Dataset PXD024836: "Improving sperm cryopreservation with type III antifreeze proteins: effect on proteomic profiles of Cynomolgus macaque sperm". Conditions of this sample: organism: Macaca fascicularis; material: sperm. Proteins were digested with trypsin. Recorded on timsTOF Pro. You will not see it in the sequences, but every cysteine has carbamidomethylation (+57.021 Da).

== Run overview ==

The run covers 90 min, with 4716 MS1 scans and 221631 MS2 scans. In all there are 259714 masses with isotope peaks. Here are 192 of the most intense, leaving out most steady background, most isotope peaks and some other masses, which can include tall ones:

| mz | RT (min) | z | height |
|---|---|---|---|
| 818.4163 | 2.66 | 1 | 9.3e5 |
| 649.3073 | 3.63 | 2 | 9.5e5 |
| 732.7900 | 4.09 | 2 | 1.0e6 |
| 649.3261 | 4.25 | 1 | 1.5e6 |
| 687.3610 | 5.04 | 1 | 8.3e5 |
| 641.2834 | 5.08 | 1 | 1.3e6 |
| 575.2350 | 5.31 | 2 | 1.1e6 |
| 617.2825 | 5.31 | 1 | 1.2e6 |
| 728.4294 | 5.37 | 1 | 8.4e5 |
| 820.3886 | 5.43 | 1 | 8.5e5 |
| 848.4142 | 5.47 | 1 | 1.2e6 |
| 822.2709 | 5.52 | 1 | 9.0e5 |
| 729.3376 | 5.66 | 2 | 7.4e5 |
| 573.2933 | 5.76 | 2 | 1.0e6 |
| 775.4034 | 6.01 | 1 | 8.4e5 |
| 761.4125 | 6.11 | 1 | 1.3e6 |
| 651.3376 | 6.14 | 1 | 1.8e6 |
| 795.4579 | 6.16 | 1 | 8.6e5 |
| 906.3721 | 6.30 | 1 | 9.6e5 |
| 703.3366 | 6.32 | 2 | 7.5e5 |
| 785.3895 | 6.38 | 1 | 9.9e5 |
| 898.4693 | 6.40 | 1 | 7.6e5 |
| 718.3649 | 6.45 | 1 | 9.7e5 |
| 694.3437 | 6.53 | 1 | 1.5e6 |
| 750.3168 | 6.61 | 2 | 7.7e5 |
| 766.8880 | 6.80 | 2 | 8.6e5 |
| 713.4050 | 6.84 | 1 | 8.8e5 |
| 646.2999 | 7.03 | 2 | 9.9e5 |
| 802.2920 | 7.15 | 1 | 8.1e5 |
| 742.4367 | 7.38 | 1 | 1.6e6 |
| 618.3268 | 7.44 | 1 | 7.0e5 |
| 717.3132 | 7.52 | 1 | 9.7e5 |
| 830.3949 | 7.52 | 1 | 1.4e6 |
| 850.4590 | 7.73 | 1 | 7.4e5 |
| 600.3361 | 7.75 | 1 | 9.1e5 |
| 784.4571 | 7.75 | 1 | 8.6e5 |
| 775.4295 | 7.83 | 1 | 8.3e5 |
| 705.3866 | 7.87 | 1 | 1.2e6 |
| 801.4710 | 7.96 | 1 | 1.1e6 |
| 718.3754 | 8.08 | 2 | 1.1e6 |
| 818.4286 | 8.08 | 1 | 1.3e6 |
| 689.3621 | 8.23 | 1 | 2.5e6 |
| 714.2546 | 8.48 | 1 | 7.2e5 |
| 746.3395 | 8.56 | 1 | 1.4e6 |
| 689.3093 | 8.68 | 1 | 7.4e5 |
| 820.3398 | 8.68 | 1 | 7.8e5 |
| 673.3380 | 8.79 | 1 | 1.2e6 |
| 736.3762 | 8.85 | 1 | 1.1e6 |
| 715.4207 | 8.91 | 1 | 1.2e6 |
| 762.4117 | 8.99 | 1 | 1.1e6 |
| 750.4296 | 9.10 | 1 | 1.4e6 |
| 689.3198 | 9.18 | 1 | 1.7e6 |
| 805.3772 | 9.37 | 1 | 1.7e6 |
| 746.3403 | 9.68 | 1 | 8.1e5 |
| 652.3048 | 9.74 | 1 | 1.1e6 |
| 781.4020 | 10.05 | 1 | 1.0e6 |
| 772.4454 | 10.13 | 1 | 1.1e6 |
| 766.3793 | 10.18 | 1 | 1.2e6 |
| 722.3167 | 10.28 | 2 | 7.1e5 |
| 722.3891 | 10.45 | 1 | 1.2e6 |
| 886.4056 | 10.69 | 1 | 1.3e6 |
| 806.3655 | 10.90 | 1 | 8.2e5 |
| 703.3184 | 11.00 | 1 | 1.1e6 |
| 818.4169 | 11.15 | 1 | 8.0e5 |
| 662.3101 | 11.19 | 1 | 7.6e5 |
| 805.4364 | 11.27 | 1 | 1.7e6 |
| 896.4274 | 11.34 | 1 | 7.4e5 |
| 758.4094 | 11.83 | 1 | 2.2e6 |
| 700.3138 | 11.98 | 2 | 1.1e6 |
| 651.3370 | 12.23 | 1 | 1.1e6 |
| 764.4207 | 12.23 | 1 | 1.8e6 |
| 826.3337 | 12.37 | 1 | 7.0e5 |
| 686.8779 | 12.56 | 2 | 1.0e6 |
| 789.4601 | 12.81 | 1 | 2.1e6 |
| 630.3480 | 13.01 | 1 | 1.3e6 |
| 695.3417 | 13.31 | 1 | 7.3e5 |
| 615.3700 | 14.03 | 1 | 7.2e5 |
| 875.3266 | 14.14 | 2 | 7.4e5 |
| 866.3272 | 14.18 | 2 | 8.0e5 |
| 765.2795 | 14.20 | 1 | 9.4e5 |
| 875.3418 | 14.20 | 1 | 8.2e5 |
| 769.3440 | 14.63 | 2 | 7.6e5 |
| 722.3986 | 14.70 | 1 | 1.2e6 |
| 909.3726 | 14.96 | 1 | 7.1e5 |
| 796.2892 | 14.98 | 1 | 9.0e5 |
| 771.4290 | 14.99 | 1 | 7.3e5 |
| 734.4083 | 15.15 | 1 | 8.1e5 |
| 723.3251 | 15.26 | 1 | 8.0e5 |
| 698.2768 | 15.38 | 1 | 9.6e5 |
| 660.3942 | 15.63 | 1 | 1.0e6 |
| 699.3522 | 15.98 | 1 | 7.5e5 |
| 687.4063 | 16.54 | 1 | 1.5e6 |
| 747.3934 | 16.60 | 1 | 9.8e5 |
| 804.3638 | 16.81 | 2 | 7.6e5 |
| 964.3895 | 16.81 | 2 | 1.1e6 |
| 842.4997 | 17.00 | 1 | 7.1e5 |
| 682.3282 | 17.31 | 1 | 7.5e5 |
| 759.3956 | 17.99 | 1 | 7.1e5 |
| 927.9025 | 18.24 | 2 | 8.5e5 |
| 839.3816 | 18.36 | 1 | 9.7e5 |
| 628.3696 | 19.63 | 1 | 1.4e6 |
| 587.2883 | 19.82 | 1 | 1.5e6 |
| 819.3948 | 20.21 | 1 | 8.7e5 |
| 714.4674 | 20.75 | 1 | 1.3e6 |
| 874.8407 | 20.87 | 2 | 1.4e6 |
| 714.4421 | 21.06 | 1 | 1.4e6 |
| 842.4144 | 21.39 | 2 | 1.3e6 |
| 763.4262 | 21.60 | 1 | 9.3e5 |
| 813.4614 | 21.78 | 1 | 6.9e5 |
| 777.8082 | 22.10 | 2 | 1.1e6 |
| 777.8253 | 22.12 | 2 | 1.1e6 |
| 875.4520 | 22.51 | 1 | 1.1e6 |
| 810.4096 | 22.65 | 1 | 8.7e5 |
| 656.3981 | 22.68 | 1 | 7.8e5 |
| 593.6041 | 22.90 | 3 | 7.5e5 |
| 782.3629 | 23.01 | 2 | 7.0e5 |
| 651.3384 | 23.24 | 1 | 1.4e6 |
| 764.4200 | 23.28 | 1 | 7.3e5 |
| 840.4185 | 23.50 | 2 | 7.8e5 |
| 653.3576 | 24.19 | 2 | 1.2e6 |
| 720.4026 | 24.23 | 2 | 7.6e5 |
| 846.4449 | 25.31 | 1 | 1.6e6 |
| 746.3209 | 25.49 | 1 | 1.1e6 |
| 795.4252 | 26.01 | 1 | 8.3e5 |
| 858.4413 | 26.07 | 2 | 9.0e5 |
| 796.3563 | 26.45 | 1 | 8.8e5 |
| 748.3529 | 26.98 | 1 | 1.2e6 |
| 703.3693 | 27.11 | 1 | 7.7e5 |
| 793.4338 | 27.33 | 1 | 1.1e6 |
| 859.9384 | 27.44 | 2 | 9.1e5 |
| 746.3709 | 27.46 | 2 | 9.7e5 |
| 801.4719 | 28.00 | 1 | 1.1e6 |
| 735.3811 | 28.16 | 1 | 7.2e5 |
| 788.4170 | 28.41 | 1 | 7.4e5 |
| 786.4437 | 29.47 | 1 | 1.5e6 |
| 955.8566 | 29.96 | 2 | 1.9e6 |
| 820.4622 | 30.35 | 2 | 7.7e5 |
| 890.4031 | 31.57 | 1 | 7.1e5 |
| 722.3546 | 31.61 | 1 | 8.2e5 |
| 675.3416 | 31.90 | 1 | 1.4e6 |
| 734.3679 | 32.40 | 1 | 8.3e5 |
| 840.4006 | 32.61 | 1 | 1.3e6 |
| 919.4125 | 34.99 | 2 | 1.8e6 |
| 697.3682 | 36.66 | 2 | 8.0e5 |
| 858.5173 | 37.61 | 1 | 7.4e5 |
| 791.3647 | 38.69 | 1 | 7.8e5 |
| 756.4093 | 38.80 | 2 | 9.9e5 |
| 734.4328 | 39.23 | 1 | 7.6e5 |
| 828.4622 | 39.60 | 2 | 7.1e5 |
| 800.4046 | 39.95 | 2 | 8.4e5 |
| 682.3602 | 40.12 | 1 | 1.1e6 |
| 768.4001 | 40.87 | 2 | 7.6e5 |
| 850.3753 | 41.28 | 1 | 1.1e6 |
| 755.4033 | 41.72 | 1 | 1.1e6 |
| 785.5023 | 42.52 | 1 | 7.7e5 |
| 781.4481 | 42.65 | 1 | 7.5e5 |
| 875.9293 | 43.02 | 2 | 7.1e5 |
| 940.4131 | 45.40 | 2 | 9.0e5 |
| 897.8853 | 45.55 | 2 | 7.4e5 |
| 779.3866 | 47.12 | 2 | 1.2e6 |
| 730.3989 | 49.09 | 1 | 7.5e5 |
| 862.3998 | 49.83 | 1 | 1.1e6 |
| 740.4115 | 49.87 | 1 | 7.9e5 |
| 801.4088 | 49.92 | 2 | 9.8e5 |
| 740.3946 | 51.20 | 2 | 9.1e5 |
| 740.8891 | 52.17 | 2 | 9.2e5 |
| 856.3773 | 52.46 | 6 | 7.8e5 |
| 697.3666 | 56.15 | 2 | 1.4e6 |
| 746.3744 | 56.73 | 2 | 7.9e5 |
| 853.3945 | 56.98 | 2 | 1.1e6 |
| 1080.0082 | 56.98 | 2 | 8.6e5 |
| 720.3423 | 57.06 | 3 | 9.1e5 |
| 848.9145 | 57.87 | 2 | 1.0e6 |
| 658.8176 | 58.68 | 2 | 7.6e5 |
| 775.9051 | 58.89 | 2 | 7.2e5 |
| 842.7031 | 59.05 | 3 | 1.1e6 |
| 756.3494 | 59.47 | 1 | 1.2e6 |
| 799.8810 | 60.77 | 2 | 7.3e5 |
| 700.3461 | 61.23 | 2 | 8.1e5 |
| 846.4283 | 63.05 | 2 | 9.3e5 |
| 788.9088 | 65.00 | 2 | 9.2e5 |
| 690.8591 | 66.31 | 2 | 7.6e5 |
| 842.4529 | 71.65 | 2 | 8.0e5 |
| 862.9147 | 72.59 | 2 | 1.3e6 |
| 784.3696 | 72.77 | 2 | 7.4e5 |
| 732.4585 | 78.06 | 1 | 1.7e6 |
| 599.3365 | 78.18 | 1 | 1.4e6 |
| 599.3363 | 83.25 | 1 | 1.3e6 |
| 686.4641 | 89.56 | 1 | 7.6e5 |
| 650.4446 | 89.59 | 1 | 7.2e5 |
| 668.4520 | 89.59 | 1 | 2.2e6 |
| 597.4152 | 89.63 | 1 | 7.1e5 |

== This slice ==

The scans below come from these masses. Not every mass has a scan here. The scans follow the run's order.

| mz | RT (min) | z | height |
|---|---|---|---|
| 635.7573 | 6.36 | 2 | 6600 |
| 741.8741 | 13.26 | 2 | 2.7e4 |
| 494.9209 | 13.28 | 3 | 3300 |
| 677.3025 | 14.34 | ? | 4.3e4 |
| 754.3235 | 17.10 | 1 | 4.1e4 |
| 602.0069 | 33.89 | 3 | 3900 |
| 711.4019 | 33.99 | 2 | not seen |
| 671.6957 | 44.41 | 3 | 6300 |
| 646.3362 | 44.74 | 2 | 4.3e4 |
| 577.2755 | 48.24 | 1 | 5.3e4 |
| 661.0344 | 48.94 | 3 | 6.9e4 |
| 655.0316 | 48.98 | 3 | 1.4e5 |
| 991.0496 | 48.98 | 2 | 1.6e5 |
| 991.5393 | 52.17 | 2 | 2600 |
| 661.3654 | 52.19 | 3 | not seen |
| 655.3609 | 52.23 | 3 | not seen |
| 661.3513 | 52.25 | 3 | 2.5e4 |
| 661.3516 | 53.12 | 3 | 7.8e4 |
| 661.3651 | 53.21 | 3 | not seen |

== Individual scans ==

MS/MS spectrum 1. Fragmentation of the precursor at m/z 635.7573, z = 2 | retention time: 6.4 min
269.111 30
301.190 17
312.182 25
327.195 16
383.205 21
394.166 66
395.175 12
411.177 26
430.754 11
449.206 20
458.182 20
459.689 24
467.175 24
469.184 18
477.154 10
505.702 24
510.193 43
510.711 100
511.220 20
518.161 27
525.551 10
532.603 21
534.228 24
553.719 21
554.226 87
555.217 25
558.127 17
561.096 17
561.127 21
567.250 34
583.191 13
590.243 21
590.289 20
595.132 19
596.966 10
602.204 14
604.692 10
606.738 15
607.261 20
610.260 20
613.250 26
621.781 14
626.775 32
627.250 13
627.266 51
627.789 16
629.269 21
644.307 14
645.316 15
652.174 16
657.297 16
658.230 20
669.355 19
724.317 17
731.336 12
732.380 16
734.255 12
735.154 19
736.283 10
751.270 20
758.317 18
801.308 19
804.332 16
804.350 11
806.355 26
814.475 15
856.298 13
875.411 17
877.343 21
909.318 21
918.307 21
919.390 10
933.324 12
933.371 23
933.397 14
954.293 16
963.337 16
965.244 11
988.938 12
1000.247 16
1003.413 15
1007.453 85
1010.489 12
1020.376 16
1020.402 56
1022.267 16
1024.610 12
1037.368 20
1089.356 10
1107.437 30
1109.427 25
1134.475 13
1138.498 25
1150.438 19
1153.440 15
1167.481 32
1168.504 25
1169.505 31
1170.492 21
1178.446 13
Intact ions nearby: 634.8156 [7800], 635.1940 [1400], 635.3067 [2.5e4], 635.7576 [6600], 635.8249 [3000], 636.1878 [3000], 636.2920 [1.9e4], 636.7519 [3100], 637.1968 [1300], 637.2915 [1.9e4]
Sequence: YSSECHLCSK
Confidence: very high, 99%
Fragment matches:
644.31 → y5
804.35 → y6 +C
933.40 → y7 +E
1020.40 → y8 +S
510.71 → y8++
1107.44 → y9 +S
554.23 → y9++
467.18 → b4
877.34 → b7 +CHL
1037.37 → b8 +C
394.17 → y6-NH3++
458.18 → y7-H2O++
1003.41 → y8-NH3
510.19 → b8-H2O++
627.25 → precursor-NH3++
411.18 → int(CHL)

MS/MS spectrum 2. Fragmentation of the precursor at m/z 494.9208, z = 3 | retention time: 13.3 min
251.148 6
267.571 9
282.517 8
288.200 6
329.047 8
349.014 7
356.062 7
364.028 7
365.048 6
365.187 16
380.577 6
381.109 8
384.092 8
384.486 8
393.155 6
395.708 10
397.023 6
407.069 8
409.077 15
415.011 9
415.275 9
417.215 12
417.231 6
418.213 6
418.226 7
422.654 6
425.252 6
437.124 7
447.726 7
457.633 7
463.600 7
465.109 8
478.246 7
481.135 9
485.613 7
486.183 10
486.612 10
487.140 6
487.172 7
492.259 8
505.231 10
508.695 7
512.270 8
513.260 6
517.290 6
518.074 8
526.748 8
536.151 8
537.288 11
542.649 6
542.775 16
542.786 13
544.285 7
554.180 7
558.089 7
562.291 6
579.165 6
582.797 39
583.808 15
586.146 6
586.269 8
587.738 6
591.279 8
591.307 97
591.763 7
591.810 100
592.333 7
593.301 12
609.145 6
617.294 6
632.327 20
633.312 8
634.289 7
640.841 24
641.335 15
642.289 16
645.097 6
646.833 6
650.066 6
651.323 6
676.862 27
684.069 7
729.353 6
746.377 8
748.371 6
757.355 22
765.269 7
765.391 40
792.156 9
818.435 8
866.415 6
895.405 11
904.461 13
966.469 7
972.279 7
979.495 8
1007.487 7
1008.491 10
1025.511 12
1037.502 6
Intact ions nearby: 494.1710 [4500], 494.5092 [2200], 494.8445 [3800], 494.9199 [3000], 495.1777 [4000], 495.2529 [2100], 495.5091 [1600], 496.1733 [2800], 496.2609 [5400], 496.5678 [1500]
Sequence: MAVPYRPNEHLR
Confidence: high, 90%
Fragment matches:
288.20 → y2 +LR
765.39 → y6
542.79 → y8++ +YR
591.31 → y9++ +P
640.84 → y10++ +V
748.37 → y6-NH3
904.46 → y7-NH3
582.80 → y9-NH3++
632.33 → y10-NH3++
591.28 → int(PNEHL)
757.36 → int(PYRPNE)
591.81 → y9++ 13C

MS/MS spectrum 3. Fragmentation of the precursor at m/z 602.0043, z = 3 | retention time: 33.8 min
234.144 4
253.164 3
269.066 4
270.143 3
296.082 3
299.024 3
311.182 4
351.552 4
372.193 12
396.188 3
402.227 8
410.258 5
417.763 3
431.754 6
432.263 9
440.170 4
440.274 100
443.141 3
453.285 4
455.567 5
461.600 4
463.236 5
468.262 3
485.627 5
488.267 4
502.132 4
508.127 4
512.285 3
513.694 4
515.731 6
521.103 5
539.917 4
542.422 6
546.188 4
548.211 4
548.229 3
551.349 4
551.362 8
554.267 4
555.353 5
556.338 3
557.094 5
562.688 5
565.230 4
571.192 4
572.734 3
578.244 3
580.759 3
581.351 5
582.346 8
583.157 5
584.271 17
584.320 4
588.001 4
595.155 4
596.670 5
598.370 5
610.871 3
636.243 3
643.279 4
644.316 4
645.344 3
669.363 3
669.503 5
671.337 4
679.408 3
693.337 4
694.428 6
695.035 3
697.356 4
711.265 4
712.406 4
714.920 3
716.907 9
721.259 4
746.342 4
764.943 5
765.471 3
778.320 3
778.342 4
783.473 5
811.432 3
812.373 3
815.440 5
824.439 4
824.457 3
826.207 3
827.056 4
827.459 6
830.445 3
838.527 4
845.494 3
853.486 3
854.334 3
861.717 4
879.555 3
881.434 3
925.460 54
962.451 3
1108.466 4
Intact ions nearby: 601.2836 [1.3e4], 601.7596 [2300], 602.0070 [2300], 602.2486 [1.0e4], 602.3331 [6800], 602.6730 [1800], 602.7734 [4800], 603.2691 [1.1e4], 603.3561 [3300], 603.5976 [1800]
Sequence: TNRPDIIDPAILRPGR
Confidence: very low, 35%
Alternatives: TNRPDILDPALLRPGR [very low, 35%]; TNRPDLLDPALLRPGR [very low, 10%]; something unlisted [very low, 20%]
Fragment matches under the best match:
598.37 → y5
440.27 → y8++ +PAI
610.87 → y11++ +IID
716.91 → y13++ +PD
372.19 → b3 +TNR
584.27 → b5 +PD
697.36 → b6 +I
925.46 → b8 +ID
463.24 → b8++
815.44 → b15++
468.26 → y4-NH3
581.35 → y5-NH3
694.43 → y6-NH3
765.47 → y7-NH3
669.36 → a6
551.36 → int(PAILR)

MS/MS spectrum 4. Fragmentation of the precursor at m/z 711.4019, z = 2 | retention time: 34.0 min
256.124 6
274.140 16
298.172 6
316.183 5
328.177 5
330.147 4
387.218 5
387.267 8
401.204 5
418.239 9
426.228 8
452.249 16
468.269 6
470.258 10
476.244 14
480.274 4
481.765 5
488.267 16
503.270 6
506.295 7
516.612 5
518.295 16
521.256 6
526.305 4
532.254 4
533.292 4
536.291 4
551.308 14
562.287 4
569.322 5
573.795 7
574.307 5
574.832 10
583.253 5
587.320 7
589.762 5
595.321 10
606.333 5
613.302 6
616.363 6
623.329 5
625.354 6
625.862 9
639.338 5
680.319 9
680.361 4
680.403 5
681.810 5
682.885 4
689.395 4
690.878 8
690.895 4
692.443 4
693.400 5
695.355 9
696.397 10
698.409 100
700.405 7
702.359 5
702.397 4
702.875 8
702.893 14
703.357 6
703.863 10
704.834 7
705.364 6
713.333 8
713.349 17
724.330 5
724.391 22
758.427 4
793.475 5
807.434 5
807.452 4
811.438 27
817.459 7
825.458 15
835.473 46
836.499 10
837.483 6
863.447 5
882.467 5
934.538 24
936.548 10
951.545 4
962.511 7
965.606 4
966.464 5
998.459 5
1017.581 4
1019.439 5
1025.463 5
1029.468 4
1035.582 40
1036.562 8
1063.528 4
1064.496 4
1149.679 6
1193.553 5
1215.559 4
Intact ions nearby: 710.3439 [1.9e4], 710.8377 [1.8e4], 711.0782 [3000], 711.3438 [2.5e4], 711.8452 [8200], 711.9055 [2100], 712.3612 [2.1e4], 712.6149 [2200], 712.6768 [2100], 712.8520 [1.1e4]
Sequence: TATLTVHPVDVLR
Confidence: very high, 99%
Fragment matches:
387.27 → y3 +VLR
698.41 → y6 +PVD
835.47 → y7 +H
418.24 → y7++
934.54 → y8 +V
1035.58 → y9 +T
518.30 → y9++
574.83 → y10++ +L
625.35 → y11++ +T
274.14 → b3 +TAT
387.22 → b4 +L
488.27 → b5 +T
724.39 → b7 +VH
680.40 → y6-H2O
817.46 → y7-H2O
1017.58 → y9-H2O
616.36 → y11-H2O++
256.12 → b3-H2O
470.26 → b5-H2O
569.32 → b6-H2O
696.40 → a7
702.40 → precursor-H2O++
702.89 → precursor-NH3++
298.17 → int(TLT-H2O)
316.18 → int(TLT)
625.86 → y11++ 13C

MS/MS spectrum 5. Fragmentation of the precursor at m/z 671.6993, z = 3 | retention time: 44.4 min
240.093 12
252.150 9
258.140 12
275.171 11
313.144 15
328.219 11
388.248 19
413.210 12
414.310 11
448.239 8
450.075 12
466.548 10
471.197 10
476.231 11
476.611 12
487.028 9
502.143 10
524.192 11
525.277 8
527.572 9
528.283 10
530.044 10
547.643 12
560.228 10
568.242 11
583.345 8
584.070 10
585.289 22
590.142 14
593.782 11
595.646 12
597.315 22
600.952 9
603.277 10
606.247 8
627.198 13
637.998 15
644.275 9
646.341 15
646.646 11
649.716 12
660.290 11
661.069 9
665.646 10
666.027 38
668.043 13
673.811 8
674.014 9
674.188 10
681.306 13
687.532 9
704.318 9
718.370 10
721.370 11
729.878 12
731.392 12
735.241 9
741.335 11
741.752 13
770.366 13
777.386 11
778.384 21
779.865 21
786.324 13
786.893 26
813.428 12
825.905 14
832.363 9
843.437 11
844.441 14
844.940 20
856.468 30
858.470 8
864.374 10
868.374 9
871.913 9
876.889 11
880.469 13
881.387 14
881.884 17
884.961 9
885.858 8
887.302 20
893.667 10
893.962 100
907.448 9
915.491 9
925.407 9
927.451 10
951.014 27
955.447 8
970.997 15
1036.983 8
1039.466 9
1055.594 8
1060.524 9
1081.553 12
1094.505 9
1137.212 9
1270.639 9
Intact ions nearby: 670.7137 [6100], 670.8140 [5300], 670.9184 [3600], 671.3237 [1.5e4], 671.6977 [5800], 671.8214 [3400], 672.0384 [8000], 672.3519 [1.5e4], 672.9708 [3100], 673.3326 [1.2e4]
Sequence: LITINQQW[+31.9898]KPIEELQK
Confidence: high, 90%
Fragment matches:
275.17 → y2 +QK
388.25 → y3 +L
646.34 → y5 +EE
856.47 → y7 +PI
729.88 → y11++
786.89 → y12++ +N
843.44 → y13++ +I
893.96 → y14++ +T
328.22 → b3 +LIT
813.43 → b13++
258.14 → y2-NH3
721.37 → y11-NH3++
778.38 → y12-NH3++
884.96 → y14-H2O++
666.03 → precursor-NH3+++

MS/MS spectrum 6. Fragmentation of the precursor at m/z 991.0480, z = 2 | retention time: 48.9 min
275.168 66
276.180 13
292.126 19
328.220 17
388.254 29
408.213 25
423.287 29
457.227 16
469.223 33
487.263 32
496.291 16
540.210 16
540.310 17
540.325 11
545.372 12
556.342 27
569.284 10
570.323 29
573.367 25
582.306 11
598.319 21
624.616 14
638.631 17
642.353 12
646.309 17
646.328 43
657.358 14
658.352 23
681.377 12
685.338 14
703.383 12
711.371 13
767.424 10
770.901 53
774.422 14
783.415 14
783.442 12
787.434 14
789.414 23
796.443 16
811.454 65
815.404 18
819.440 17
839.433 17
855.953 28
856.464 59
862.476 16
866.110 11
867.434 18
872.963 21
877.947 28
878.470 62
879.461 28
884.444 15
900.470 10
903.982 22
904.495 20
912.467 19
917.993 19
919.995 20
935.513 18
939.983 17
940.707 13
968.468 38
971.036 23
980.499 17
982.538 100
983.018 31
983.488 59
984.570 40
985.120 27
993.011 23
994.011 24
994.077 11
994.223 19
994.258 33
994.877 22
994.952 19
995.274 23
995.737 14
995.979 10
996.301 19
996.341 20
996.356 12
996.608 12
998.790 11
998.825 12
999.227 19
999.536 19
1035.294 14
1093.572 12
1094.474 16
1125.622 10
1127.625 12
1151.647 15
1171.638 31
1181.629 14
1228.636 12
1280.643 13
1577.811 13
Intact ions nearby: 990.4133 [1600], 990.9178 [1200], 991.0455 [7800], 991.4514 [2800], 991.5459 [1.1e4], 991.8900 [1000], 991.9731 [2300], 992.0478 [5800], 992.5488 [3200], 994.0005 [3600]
Relative to scan 5, the neutral mass is about 31.99 Da lighter. Recurring here: scan 5's b3, y2, y3, y5 and y7. Moved by the same mass, divided by the ion's charge: that scan's y12++ to 770.90, y14++ to 877.95.
Sequence: LITINQQWKPIEELQK
Confidence: very high, 99%
Fragment matches:
275.17 → y2 +QK
388.25 → y3 +L
646.33 → y5 +EE
856.46 → y7 +PI
984.57 → y8 +K
770.90 → y12++
877.95 → y14++ +TI
328.22 → b3 +LIT
811.45 → b7
1125.62 → b9 +WK
917.99 → b15++
839.43 → y7-NH3
423.29 → b4-H2O
980.50 → b8-NH3
982.54 → precursor-NH3++
469.22 → int(PIEE)
582.31 → int(PIEEL)

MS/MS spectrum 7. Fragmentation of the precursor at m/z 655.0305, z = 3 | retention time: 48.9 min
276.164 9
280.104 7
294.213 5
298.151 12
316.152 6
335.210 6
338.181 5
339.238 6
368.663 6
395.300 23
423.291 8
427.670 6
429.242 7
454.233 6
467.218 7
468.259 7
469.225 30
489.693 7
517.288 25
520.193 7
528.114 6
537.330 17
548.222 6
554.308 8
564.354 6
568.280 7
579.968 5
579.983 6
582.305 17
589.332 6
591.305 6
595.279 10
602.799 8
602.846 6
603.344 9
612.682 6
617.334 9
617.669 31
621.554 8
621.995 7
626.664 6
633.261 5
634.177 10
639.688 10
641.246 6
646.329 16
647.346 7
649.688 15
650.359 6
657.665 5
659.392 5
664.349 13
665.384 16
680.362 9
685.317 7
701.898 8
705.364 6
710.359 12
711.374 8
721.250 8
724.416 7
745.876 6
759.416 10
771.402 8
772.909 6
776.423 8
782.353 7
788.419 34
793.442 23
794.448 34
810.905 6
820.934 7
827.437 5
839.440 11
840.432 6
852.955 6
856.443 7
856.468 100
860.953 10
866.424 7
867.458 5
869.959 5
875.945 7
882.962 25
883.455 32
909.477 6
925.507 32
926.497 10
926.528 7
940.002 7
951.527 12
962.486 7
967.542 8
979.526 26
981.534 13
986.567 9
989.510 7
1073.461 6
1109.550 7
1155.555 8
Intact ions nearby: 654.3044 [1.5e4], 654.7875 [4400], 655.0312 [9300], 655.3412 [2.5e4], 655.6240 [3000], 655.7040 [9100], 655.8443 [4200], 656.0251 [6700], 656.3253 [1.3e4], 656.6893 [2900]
Relative to scan 6, the neutral mass is about 18.01 Da lighter. Recurring here: that scan's y5 and y7. Moved by the same mass: scan 6's b7 to 793.44.
Sequence: LIT[-18.0106]INQQWKPIEELQK
Confidence: high, 85%
Alternatives: something unlisted [very low, 15%]
Fragment matches:
517.29 → y4
646.33 → y5 +E
759.42 → y6 +I
856.47 → y7 +P
827.44 → y13++
925.51 → y15++ +IT[-18.0106]
617.33 → y15+++
423.29 → b4
537.33 → b5 +N
665.38 → b6 +Q
793.44 → b7 +Q
979.53 → b8 +W
554.31 → b9++ +K
602.85 → b10++ +P
659.39 → b11++ +I
788.42 → b13++ +EE
839.44 → y7-NH3
967.54 → y8-NH3
705.36 → y11-NH3++
776.42 → b7-NH3
962.49 → b8-NH3
951.53 → a8
469.23 → int(PIEE)
582.31 → int(PIEEL)
710.36 → int(PIEELQ)
603.34 → b10++ 13C

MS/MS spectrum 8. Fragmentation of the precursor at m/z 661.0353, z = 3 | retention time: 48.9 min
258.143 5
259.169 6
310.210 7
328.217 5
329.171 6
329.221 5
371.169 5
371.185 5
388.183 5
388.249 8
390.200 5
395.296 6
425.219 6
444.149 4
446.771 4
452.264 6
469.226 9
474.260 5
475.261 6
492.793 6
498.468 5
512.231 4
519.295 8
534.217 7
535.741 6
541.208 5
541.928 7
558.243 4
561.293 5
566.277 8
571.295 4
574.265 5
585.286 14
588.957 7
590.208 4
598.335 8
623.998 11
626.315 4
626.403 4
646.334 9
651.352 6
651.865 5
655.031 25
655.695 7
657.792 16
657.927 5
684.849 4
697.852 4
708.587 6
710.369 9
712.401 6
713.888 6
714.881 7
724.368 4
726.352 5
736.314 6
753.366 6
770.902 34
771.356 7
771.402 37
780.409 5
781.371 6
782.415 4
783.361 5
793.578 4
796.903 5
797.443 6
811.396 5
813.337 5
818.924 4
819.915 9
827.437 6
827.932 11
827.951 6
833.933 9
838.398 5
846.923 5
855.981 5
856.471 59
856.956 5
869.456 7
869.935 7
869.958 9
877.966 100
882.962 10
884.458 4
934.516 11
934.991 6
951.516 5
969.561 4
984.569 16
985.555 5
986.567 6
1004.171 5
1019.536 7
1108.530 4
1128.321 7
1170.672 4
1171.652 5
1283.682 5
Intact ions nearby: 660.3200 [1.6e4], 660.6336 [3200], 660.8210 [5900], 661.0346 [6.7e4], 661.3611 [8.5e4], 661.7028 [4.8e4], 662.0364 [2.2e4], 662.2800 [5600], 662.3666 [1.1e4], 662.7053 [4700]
The same neutral mass as scan 6, in a different charge state and at about the same time. Recurring here: scan 6's b3, y3, y5, y7, y8, y12++ and y14++.
Sequence: LITINQQWKPIEELQK
Confidence: very high, 99%
Fragment matches:
388.25 → y3 +LQK
646.33 → y5 +EE
856.47 → y7 +PI
984.57 → y8 +K
492.79 → y8++
1170.67 → y9 +W
713.89 → y11++ +QQ
770.90 → y12++ +N
827.44 → y13++ +I
877.97 → y14++ +T
934.52 → y15++ +I
328.22 → b3 +LIT
797.44 → b13++
258.14 → y2-NH3
818.92 → y13-NH3++
869.46 → y14-NH3++
310.21 → b3-H2O
655.03 → precursor-H2O+++
469.23 → int(PIEE)
571.30 → int(QQWK)
710.37 → int(PIEELQ)
771.40 → y12++ 13C
827.93 → y13++ 13C
869.96 → y14-NH3++ 13C

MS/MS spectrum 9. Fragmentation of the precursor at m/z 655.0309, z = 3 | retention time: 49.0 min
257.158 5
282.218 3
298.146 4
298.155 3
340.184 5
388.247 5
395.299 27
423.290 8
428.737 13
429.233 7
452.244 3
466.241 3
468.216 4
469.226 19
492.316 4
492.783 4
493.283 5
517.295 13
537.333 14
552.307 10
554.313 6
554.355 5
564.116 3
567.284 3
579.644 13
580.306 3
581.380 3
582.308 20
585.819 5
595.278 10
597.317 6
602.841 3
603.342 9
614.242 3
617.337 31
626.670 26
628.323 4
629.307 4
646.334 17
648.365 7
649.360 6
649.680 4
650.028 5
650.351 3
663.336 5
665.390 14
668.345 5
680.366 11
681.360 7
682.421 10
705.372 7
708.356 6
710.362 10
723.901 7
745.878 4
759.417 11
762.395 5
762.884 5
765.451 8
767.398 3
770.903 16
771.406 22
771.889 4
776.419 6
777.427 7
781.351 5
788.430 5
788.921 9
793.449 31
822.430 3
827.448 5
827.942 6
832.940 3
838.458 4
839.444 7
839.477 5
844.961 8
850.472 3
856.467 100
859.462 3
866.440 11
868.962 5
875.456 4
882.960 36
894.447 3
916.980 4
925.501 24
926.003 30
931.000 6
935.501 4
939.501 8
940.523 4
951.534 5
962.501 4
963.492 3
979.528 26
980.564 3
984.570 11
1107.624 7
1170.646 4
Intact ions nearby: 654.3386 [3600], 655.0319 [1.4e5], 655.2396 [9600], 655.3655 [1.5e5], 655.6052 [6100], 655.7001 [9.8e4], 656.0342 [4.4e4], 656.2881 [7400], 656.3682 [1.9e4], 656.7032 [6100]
The same precursor as scan 7 and at about the same time. Shared peaks include that scan's b13++, y4, y5, y6, y7, y13++, y15++ and y15+++.
Sequence: LIT[-18.0106]INQQWKPIEELQK
Confidence: high, 90%
Fragment matches:
388.25 → y3 +LQK
517.30 → y4 +E
646.33 → y5 +E
759.42 → y6 +I
856.47 → y7 +P
428.74 → y7++
984.57 → y8 +K
492.78 → y8++
1170.65 → y9 +W
585.82 → y9++
770.90 → y12++ +NQQ
827.45 → y13++ +I
868.96 → y14++ +T[-18.0106]
579.64 → y14+++
925.50 → y15++ +I
617.34 → y15+++
423.29 → b4
537.33 → b5 +N
665.39 → b6 +Q
793.45 → b7 +Q
979.53 → b8 +W
1107.62 → b9 +K
554.31 → b9++
602.84 → b10++ +P
723.90 → b12++ +IE
788.43 → b13++ +E
844.96 → b14++ +L
257.16 → y2-H2O
628.32 → y5-H2O
629.31 → y5-NH3
838.46 → y7-H2O
839.44 → y7-NH3
705.37 → y11-NH3++
762.40 → y12-NH3++
916.98 → y15-NH3++
648.37 → b6-NH3
776.42 → b7-NH3
962.50 → b8-NH3
282.22 → a3
395.30 → a4
765.45 → a7
951.53 → a8
649.36 → precursor-NH3+++
340.18 → int(PIE)
469.23 → int(PIEE)
582.31 → int(PIEEL)
710.36 → int(PIEELQ)
493.28 → y8++ 13C
771.41 → y12++ 13C
926.00 → y15++ 13C

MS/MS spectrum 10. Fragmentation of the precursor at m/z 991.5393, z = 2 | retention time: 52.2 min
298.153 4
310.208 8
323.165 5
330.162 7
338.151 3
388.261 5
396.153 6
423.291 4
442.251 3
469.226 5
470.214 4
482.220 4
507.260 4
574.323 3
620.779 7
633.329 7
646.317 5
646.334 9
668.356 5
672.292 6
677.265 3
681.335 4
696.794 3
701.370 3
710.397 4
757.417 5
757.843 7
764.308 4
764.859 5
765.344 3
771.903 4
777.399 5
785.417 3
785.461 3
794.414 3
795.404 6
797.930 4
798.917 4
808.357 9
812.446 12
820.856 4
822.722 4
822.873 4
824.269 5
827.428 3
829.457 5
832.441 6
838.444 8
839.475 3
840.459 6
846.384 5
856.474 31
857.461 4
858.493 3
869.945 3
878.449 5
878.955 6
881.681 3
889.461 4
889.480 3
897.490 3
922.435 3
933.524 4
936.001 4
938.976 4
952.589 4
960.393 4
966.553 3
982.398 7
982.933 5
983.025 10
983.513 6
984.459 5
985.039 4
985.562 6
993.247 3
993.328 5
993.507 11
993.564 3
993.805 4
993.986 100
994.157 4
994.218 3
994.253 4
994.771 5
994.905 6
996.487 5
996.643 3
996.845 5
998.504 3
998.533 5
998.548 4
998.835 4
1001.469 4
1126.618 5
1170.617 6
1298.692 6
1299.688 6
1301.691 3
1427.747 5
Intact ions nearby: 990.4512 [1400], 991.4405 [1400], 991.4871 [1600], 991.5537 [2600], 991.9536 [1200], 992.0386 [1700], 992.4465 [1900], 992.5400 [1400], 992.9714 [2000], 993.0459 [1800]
Compared with scan 8, this peptide measures about 0.98 Da heavier. Recurring here: scan 8's y5 and y7. Moved by the same mass, divided by the ion's charge: scan 8's b13++ to 797.93.
Sequence: LITINQQ[+0.9840]WKPIEELQK
Confidence: low, 60%
Alternatives: LITINQ[+0.9840]QWKPIEELQK [very low, 20%]; something unlisted [very low, 20%]
Fragment matches under the best match:
646.33 → y5
856.47 → y7 +PI
1299.69 → y10 +Q[+0.9840]WK
1427.75 → y11 +Q
812.45 → b7
998.53 → b8 +W
1126.62 → b9 +K
797.93 → b13++
966.55 → y8-H2O
869.95 → y14-NH3++
310.21 → b3-H2O
423.29 → b4-H2O
983.03 → precursor-NH3++

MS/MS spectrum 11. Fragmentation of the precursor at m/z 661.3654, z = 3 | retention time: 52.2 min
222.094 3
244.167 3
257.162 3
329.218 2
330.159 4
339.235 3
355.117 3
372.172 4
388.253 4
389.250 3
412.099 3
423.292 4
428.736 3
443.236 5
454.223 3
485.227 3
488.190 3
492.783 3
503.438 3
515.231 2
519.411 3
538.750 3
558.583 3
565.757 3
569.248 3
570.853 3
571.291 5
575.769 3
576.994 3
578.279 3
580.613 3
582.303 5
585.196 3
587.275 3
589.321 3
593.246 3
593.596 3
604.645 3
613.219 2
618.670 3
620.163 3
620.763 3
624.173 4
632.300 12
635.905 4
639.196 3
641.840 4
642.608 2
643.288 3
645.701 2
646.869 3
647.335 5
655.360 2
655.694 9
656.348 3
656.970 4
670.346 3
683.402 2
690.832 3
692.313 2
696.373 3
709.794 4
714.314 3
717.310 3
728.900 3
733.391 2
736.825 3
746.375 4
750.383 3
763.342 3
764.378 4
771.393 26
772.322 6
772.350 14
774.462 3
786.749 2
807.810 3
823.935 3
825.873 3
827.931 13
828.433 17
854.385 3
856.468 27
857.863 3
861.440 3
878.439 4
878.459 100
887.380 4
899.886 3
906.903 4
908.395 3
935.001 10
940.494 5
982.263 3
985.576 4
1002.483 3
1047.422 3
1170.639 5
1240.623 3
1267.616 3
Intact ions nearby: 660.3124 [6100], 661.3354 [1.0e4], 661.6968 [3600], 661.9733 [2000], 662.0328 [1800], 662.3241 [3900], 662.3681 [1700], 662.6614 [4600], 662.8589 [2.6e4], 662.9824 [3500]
Relative to scan 8, this peptide measures about 0.99 Da heavier. Shared peaks include that scan's y3, y7 and y8++. Moved by the same mass, divided by the ion's charge: scan 8's y12++ to 771.39, y13++ to 827.93, y14++ to 878.46, y15++ to 935.00.
Sequence: LITINQQ[+0.9840]WKPIEELQK
Confidence: moderate, 65%
Alternatives: LITIN[+0.9840]QQWKPIEELQK [very low, 25%]; LITINQ[+0.9840]QWKPIEELQK [very low, 10%]
Fragment matches under the best match:
388.25 → y3 +LQK
856.47 → y7
428.74 → y7++
492.78 → y8++ +K
1170.64 → y9 +W
771.39 → y12++ +NQQ[+0.9840]
827.93 → y13++ +I
878.46 → y14++ +T
935.00 → y15++ +I
683.40 → b6
423.29 → b4-H2O
655.36 → precursor-H2O+++
655.69 → precursor-NH3+++
339.24 → int(KPI)
372.17 → int(IEE)
485.23 → int(INQQ[+0.9840])
582.30 → int(PIEEL)
828.43 → y13++ 13C

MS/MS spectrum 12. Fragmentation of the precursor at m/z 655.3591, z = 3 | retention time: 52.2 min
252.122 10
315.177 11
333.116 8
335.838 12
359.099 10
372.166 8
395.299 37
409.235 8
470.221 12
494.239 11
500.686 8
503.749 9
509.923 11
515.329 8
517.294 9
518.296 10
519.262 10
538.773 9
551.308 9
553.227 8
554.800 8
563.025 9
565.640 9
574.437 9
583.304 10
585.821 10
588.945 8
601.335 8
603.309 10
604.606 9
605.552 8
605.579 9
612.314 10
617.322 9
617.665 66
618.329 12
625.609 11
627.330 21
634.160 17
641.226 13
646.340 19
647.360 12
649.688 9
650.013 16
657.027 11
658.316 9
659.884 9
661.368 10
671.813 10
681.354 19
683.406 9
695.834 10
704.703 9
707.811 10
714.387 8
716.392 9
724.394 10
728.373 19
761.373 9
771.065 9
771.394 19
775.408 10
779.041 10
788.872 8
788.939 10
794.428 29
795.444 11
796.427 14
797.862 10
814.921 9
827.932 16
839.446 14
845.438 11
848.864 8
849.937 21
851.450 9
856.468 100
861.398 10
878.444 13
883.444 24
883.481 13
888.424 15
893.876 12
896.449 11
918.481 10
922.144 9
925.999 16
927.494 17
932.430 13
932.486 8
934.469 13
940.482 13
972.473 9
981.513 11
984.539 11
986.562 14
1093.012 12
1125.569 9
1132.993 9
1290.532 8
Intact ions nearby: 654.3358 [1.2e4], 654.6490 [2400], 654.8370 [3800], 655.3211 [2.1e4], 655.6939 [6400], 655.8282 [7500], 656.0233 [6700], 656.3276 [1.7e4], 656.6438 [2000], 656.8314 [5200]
Sequence: LITINQQ[-17.0265]WKPIEELQK
Confidence: very low, 25%
Alternatives: LITIN[-17.0265]QQWKPIEELQK [very low, 10%]; LITINQ[-17.0265]QWKPIEELQK [very low, 5%]; something unlisted [low, 60%]
Fragment matches under the best match:
517.29 → y4
646.34 → y5 +E
856.47 → y7 +PI
585.82 → y9++ +WK
926.00 → y15++
617.67 → y15+++
683.41 → b6
794.43 → b7 +Q[-17.0265]
554.80 → b9++ +WK
659.88 → b11++ +PI
724.39 → b12++ +E
839.45 → y7-NH3
649.69 → precursor-NH3+++

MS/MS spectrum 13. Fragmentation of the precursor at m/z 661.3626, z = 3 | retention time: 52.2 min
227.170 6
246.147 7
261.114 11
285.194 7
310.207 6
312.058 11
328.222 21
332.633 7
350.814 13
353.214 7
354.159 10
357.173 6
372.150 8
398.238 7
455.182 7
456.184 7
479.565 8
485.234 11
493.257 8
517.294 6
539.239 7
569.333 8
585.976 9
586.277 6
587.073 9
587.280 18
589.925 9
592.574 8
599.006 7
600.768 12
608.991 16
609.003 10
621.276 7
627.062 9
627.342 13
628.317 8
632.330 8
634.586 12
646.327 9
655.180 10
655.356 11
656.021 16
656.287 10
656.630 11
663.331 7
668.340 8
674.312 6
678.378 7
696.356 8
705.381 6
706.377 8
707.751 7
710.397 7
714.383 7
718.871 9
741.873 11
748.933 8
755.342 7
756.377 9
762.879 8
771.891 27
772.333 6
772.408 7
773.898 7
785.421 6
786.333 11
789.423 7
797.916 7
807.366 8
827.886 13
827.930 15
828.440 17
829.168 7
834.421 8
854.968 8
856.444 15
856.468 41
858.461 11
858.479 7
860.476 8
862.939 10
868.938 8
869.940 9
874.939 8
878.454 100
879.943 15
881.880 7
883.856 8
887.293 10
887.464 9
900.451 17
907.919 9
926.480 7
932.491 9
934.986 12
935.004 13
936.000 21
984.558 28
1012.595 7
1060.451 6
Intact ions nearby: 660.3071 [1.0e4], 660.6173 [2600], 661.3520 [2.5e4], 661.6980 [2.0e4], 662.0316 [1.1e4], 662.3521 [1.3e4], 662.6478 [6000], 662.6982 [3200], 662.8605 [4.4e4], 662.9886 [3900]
Sequence: LITIN[+0.9840]QQWKPIEELQK
Confidence: low, 45%
Alternatives: LITINQ[+0.9840]QWKPIEELQK [very low, 25%]; LITINQQ[+0.9840]WKPIEELQK [very low, 20%]
Fragment matches under the best match:
517.29 → y4
646.33 → y5 +E
856.47 → y7 +PI
984.56 → y8 +K
827.93 → y13++
878.45 → y14++ +T
585.98 → y14+++
935.00 → y15++ +I
227.17 → b2 +LI
328.22 → b3 +T
797.92 → b13++
628.32 → y5-H2O
762.88 → y12-NH3++
869.94 → y14-NH3++
926.48 → y15-NH3++
310.21 → b3-H2O
655.36 → precursor-H2O+++
357.17 → int(IN[+0.9840]Q)

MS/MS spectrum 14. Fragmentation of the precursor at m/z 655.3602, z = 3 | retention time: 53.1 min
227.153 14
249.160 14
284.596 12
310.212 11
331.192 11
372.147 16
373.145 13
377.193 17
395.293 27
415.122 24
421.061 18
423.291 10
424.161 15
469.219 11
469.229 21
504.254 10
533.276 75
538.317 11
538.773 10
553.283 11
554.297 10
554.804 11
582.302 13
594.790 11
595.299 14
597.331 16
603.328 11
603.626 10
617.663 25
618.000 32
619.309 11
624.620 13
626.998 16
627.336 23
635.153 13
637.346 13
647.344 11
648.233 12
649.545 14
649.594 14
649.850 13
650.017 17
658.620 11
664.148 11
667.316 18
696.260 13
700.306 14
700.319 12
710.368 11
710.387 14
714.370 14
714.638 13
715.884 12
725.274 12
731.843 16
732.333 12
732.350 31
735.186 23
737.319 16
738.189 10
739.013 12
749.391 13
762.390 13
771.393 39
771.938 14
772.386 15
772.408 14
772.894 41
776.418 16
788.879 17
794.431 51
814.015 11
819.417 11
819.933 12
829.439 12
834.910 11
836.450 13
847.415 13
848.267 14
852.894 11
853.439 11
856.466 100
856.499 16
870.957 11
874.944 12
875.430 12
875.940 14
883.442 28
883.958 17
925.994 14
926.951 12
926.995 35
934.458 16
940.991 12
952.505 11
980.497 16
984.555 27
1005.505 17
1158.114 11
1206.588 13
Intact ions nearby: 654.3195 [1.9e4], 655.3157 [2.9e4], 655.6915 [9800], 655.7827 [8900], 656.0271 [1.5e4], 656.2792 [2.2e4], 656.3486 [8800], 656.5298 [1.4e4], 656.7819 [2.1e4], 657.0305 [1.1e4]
Sequence: LITIN[-17.0265]QQWKPIEELQK
Confidence: low, 45%
Alternatives: LITINQ[-17.0265]QWKPIEELQK [very low, 25%]; something unlisted [very low, 30%]
Fragment matches under the best match:
856.47 → y7
984.56 → y8 +K
649.85 → y10++ +QW
762.39 → y12++ +N[-17.0265]Q
925.99 → y15++ +ITI
617.66 → y15+++
538.32 → b5
794.43 → b7 +QQ
554.80 → b9++ +WK
603.33 → b10++ +P
310.21 → b3-H2O
423.29 → b4-H2O
776.42 → b7-H2O
715.88 → b12-NH3++
836.45 → b14-H2O++
618.00 → y15+++ 13C

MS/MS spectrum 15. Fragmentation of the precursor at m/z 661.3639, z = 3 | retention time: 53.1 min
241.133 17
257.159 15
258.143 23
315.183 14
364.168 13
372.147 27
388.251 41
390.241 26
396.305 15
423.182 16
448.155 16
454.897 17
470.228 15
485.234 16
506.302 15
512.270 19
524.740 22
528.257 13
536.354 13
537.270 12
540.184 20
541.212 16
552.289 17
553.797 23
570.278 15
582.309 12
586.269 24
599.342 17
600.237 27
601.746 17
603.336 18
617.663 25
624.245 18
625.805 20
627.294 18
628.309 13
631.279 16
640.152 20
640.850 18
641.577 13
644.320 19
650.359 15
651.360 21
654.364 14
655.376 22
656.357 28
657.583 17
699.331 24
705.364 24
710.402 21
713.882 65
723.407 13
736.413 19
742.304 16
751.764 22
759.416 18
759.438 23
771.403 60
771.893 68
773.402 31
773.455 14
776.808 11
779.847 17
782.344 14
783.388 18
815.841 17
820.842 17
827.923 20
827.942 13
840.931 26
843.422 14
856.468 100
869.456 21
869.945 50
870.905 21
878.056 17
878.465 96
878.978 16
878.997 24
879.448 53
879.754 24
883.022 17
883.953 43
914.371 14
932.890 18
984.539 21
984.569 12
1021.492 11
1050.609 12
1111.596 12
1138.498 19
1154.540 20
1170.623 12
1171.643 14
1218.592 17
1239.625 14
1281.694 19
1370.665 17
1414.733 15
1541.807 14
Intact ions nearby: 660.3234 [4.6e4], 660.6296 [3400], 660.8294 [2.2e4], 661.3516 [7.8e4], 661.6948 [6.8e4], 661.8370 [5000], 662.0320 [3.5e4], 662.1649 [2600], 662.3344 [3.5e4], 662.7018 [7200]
Against scan 8, this peptide measures about 0.99 Da heavier. The peaks in common include that scan's y3, y7, y8 and y11++. Moved by the same mass, divided by the ion's charge: that scan's y12++ to 771.40, y13++ to 827.94, y14++ to 878.47.
Sequence: LITIN[+0.9840]QQWKPIEELQK
Confidence: high, 90%
Fragment matches:
388.25 → y3 +LQK
759.42 → y6 +IEE
856.47 → y7 +P
984.57 → y8 +K
713.88 → y11++ +QQW
1541.81 → y12 +N[+0.9840]
771.40 → y12++
827.94 → y13++ +I
878.47 → y14++ +T
257.16 → y2-H2O
258.14 → y2-NH3
1281.69 → y10-NH3
640.85 → y10-H2O++
705.36 → y11-NH3++
869.46 → y14-H2O++
869.95 → y14-NH3++
603.34 → b10-H2O++
655.38 → precursor-H2O+++
372.15 → int(N[+0.9840]QQ)
485.23 → int(IN[+0.9840]QQ)
582.31 → int(PIEEL)

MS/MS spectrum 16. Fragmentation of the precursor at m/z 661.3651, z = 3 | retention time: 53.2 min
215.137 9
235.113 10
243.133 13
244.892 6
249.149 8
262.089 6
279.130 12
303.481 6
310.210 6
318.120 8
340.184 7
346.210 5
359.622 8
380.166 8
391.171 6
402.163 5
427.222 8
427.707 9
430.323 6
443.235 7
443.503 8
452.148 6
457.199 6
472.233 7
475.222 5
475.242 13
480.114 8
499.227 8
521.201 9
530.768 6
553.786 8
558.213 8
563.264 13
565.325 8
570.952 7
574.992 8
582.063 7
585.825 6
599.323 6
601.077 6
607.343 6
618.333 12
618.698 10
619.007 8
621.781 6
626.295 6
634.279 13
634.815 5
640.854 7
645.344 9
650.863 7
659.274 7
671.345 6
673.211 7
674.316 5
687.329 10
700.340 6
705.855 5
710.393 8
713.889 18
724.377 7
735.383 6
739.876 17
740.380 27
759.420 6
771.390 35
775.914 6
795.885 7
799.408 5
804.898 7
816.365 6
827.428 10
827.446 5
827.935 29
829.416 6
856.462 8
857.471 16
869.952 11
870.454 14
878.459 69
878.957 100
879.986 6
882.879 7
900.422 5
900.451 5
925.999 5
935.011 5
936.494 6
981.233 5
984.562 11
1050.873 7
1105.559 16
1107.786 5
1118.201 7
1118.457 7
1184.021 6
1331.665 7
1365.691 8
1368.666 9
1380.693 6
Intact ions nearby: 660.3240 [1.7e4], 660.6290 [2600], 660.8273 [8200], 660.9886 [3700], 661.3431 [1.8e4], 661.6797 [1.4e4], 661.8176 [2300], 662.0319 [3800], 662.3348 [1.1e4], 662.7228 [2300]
Same precursor as scan 15 and at about the same time. The peaks in common include that scan's y6, y7, y8, y11++, y12++, y13++ and y14++.
Sequence: LITIN[+0.9840]QQWKPIEELQK
Confidence: high, 85%
Alternatives: LITINQQ[+0.9840]WKPIEELQK [very low, 5%]; LITINQ[+0.9840]QWKPIEELQK [very low, 5%]
Fragment matches under the best match:
759.42 → y6
856.46 → y7 +P
984.56 → y8 +K
585.83 → y9++ +W
713.89 → y11++ +QQ
771.39 → y12++ +N[+0.9840]
827.94 → y13++ +I
878.46 → y14++ +T
935.01 → y15++ +I
640.85 → y10-H2O++
869.95 → y14-NH3++
926.00 → y15-H2O++
310.21 → b3-H2O
340.18 → int(PIE)
443.24 → int(QWK)
870.45 → y14-NH3++ 13C
878.96 → y14++ 13C

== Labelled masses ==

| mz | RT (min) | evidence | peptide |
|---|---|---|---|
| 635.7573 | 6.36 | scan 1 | YSSECHLCSK |
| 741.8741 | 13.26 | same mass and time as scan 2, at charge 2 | MAVPYRPNEHLR |
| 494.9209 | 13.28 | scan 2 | MAVPYRPNEHLR |
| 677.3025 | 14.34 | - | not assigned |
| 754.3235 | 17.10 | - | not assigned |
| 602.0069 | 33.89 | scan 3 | TNRPDIIDPAILRPGR (only a guess) |
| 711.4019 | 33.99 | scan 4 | TATLTVHPVDVLR |
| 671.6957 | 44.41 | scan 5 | LITINQQW[+31.9898]KPIEELQK |
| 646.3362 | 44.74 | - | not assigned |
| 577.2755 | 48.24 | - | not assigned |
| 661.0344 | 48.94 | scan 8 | LITINQQWKPIEELQK |
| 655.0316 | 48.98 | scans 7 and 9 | LIT[-18.0106]INQQWKPIEELQK |
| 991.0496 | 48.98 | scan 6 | LITINQQWKPIEELQK |
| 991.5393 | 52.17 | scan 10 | LITINQQ[+0.9840]WKPIEELQK (uncertain) |
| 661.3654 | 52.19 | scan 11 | LITINQQ[+0.9840]WKPIEELQK (site uncertain) |
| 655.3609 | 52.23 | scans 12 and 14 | LITIN[-17.0265]QQWKPIEELQK (only a guess) |
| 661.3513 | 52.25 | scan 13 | LITIN[+0.9840]QQWKPIEELQK (site uncertain) |
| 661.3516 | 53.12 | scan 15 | LITIN[+0.9840]QQWKPIEELQK |
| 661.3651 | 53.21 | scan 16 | LITIN[+0.9840]QQWKPIEELQK (site uncertain) |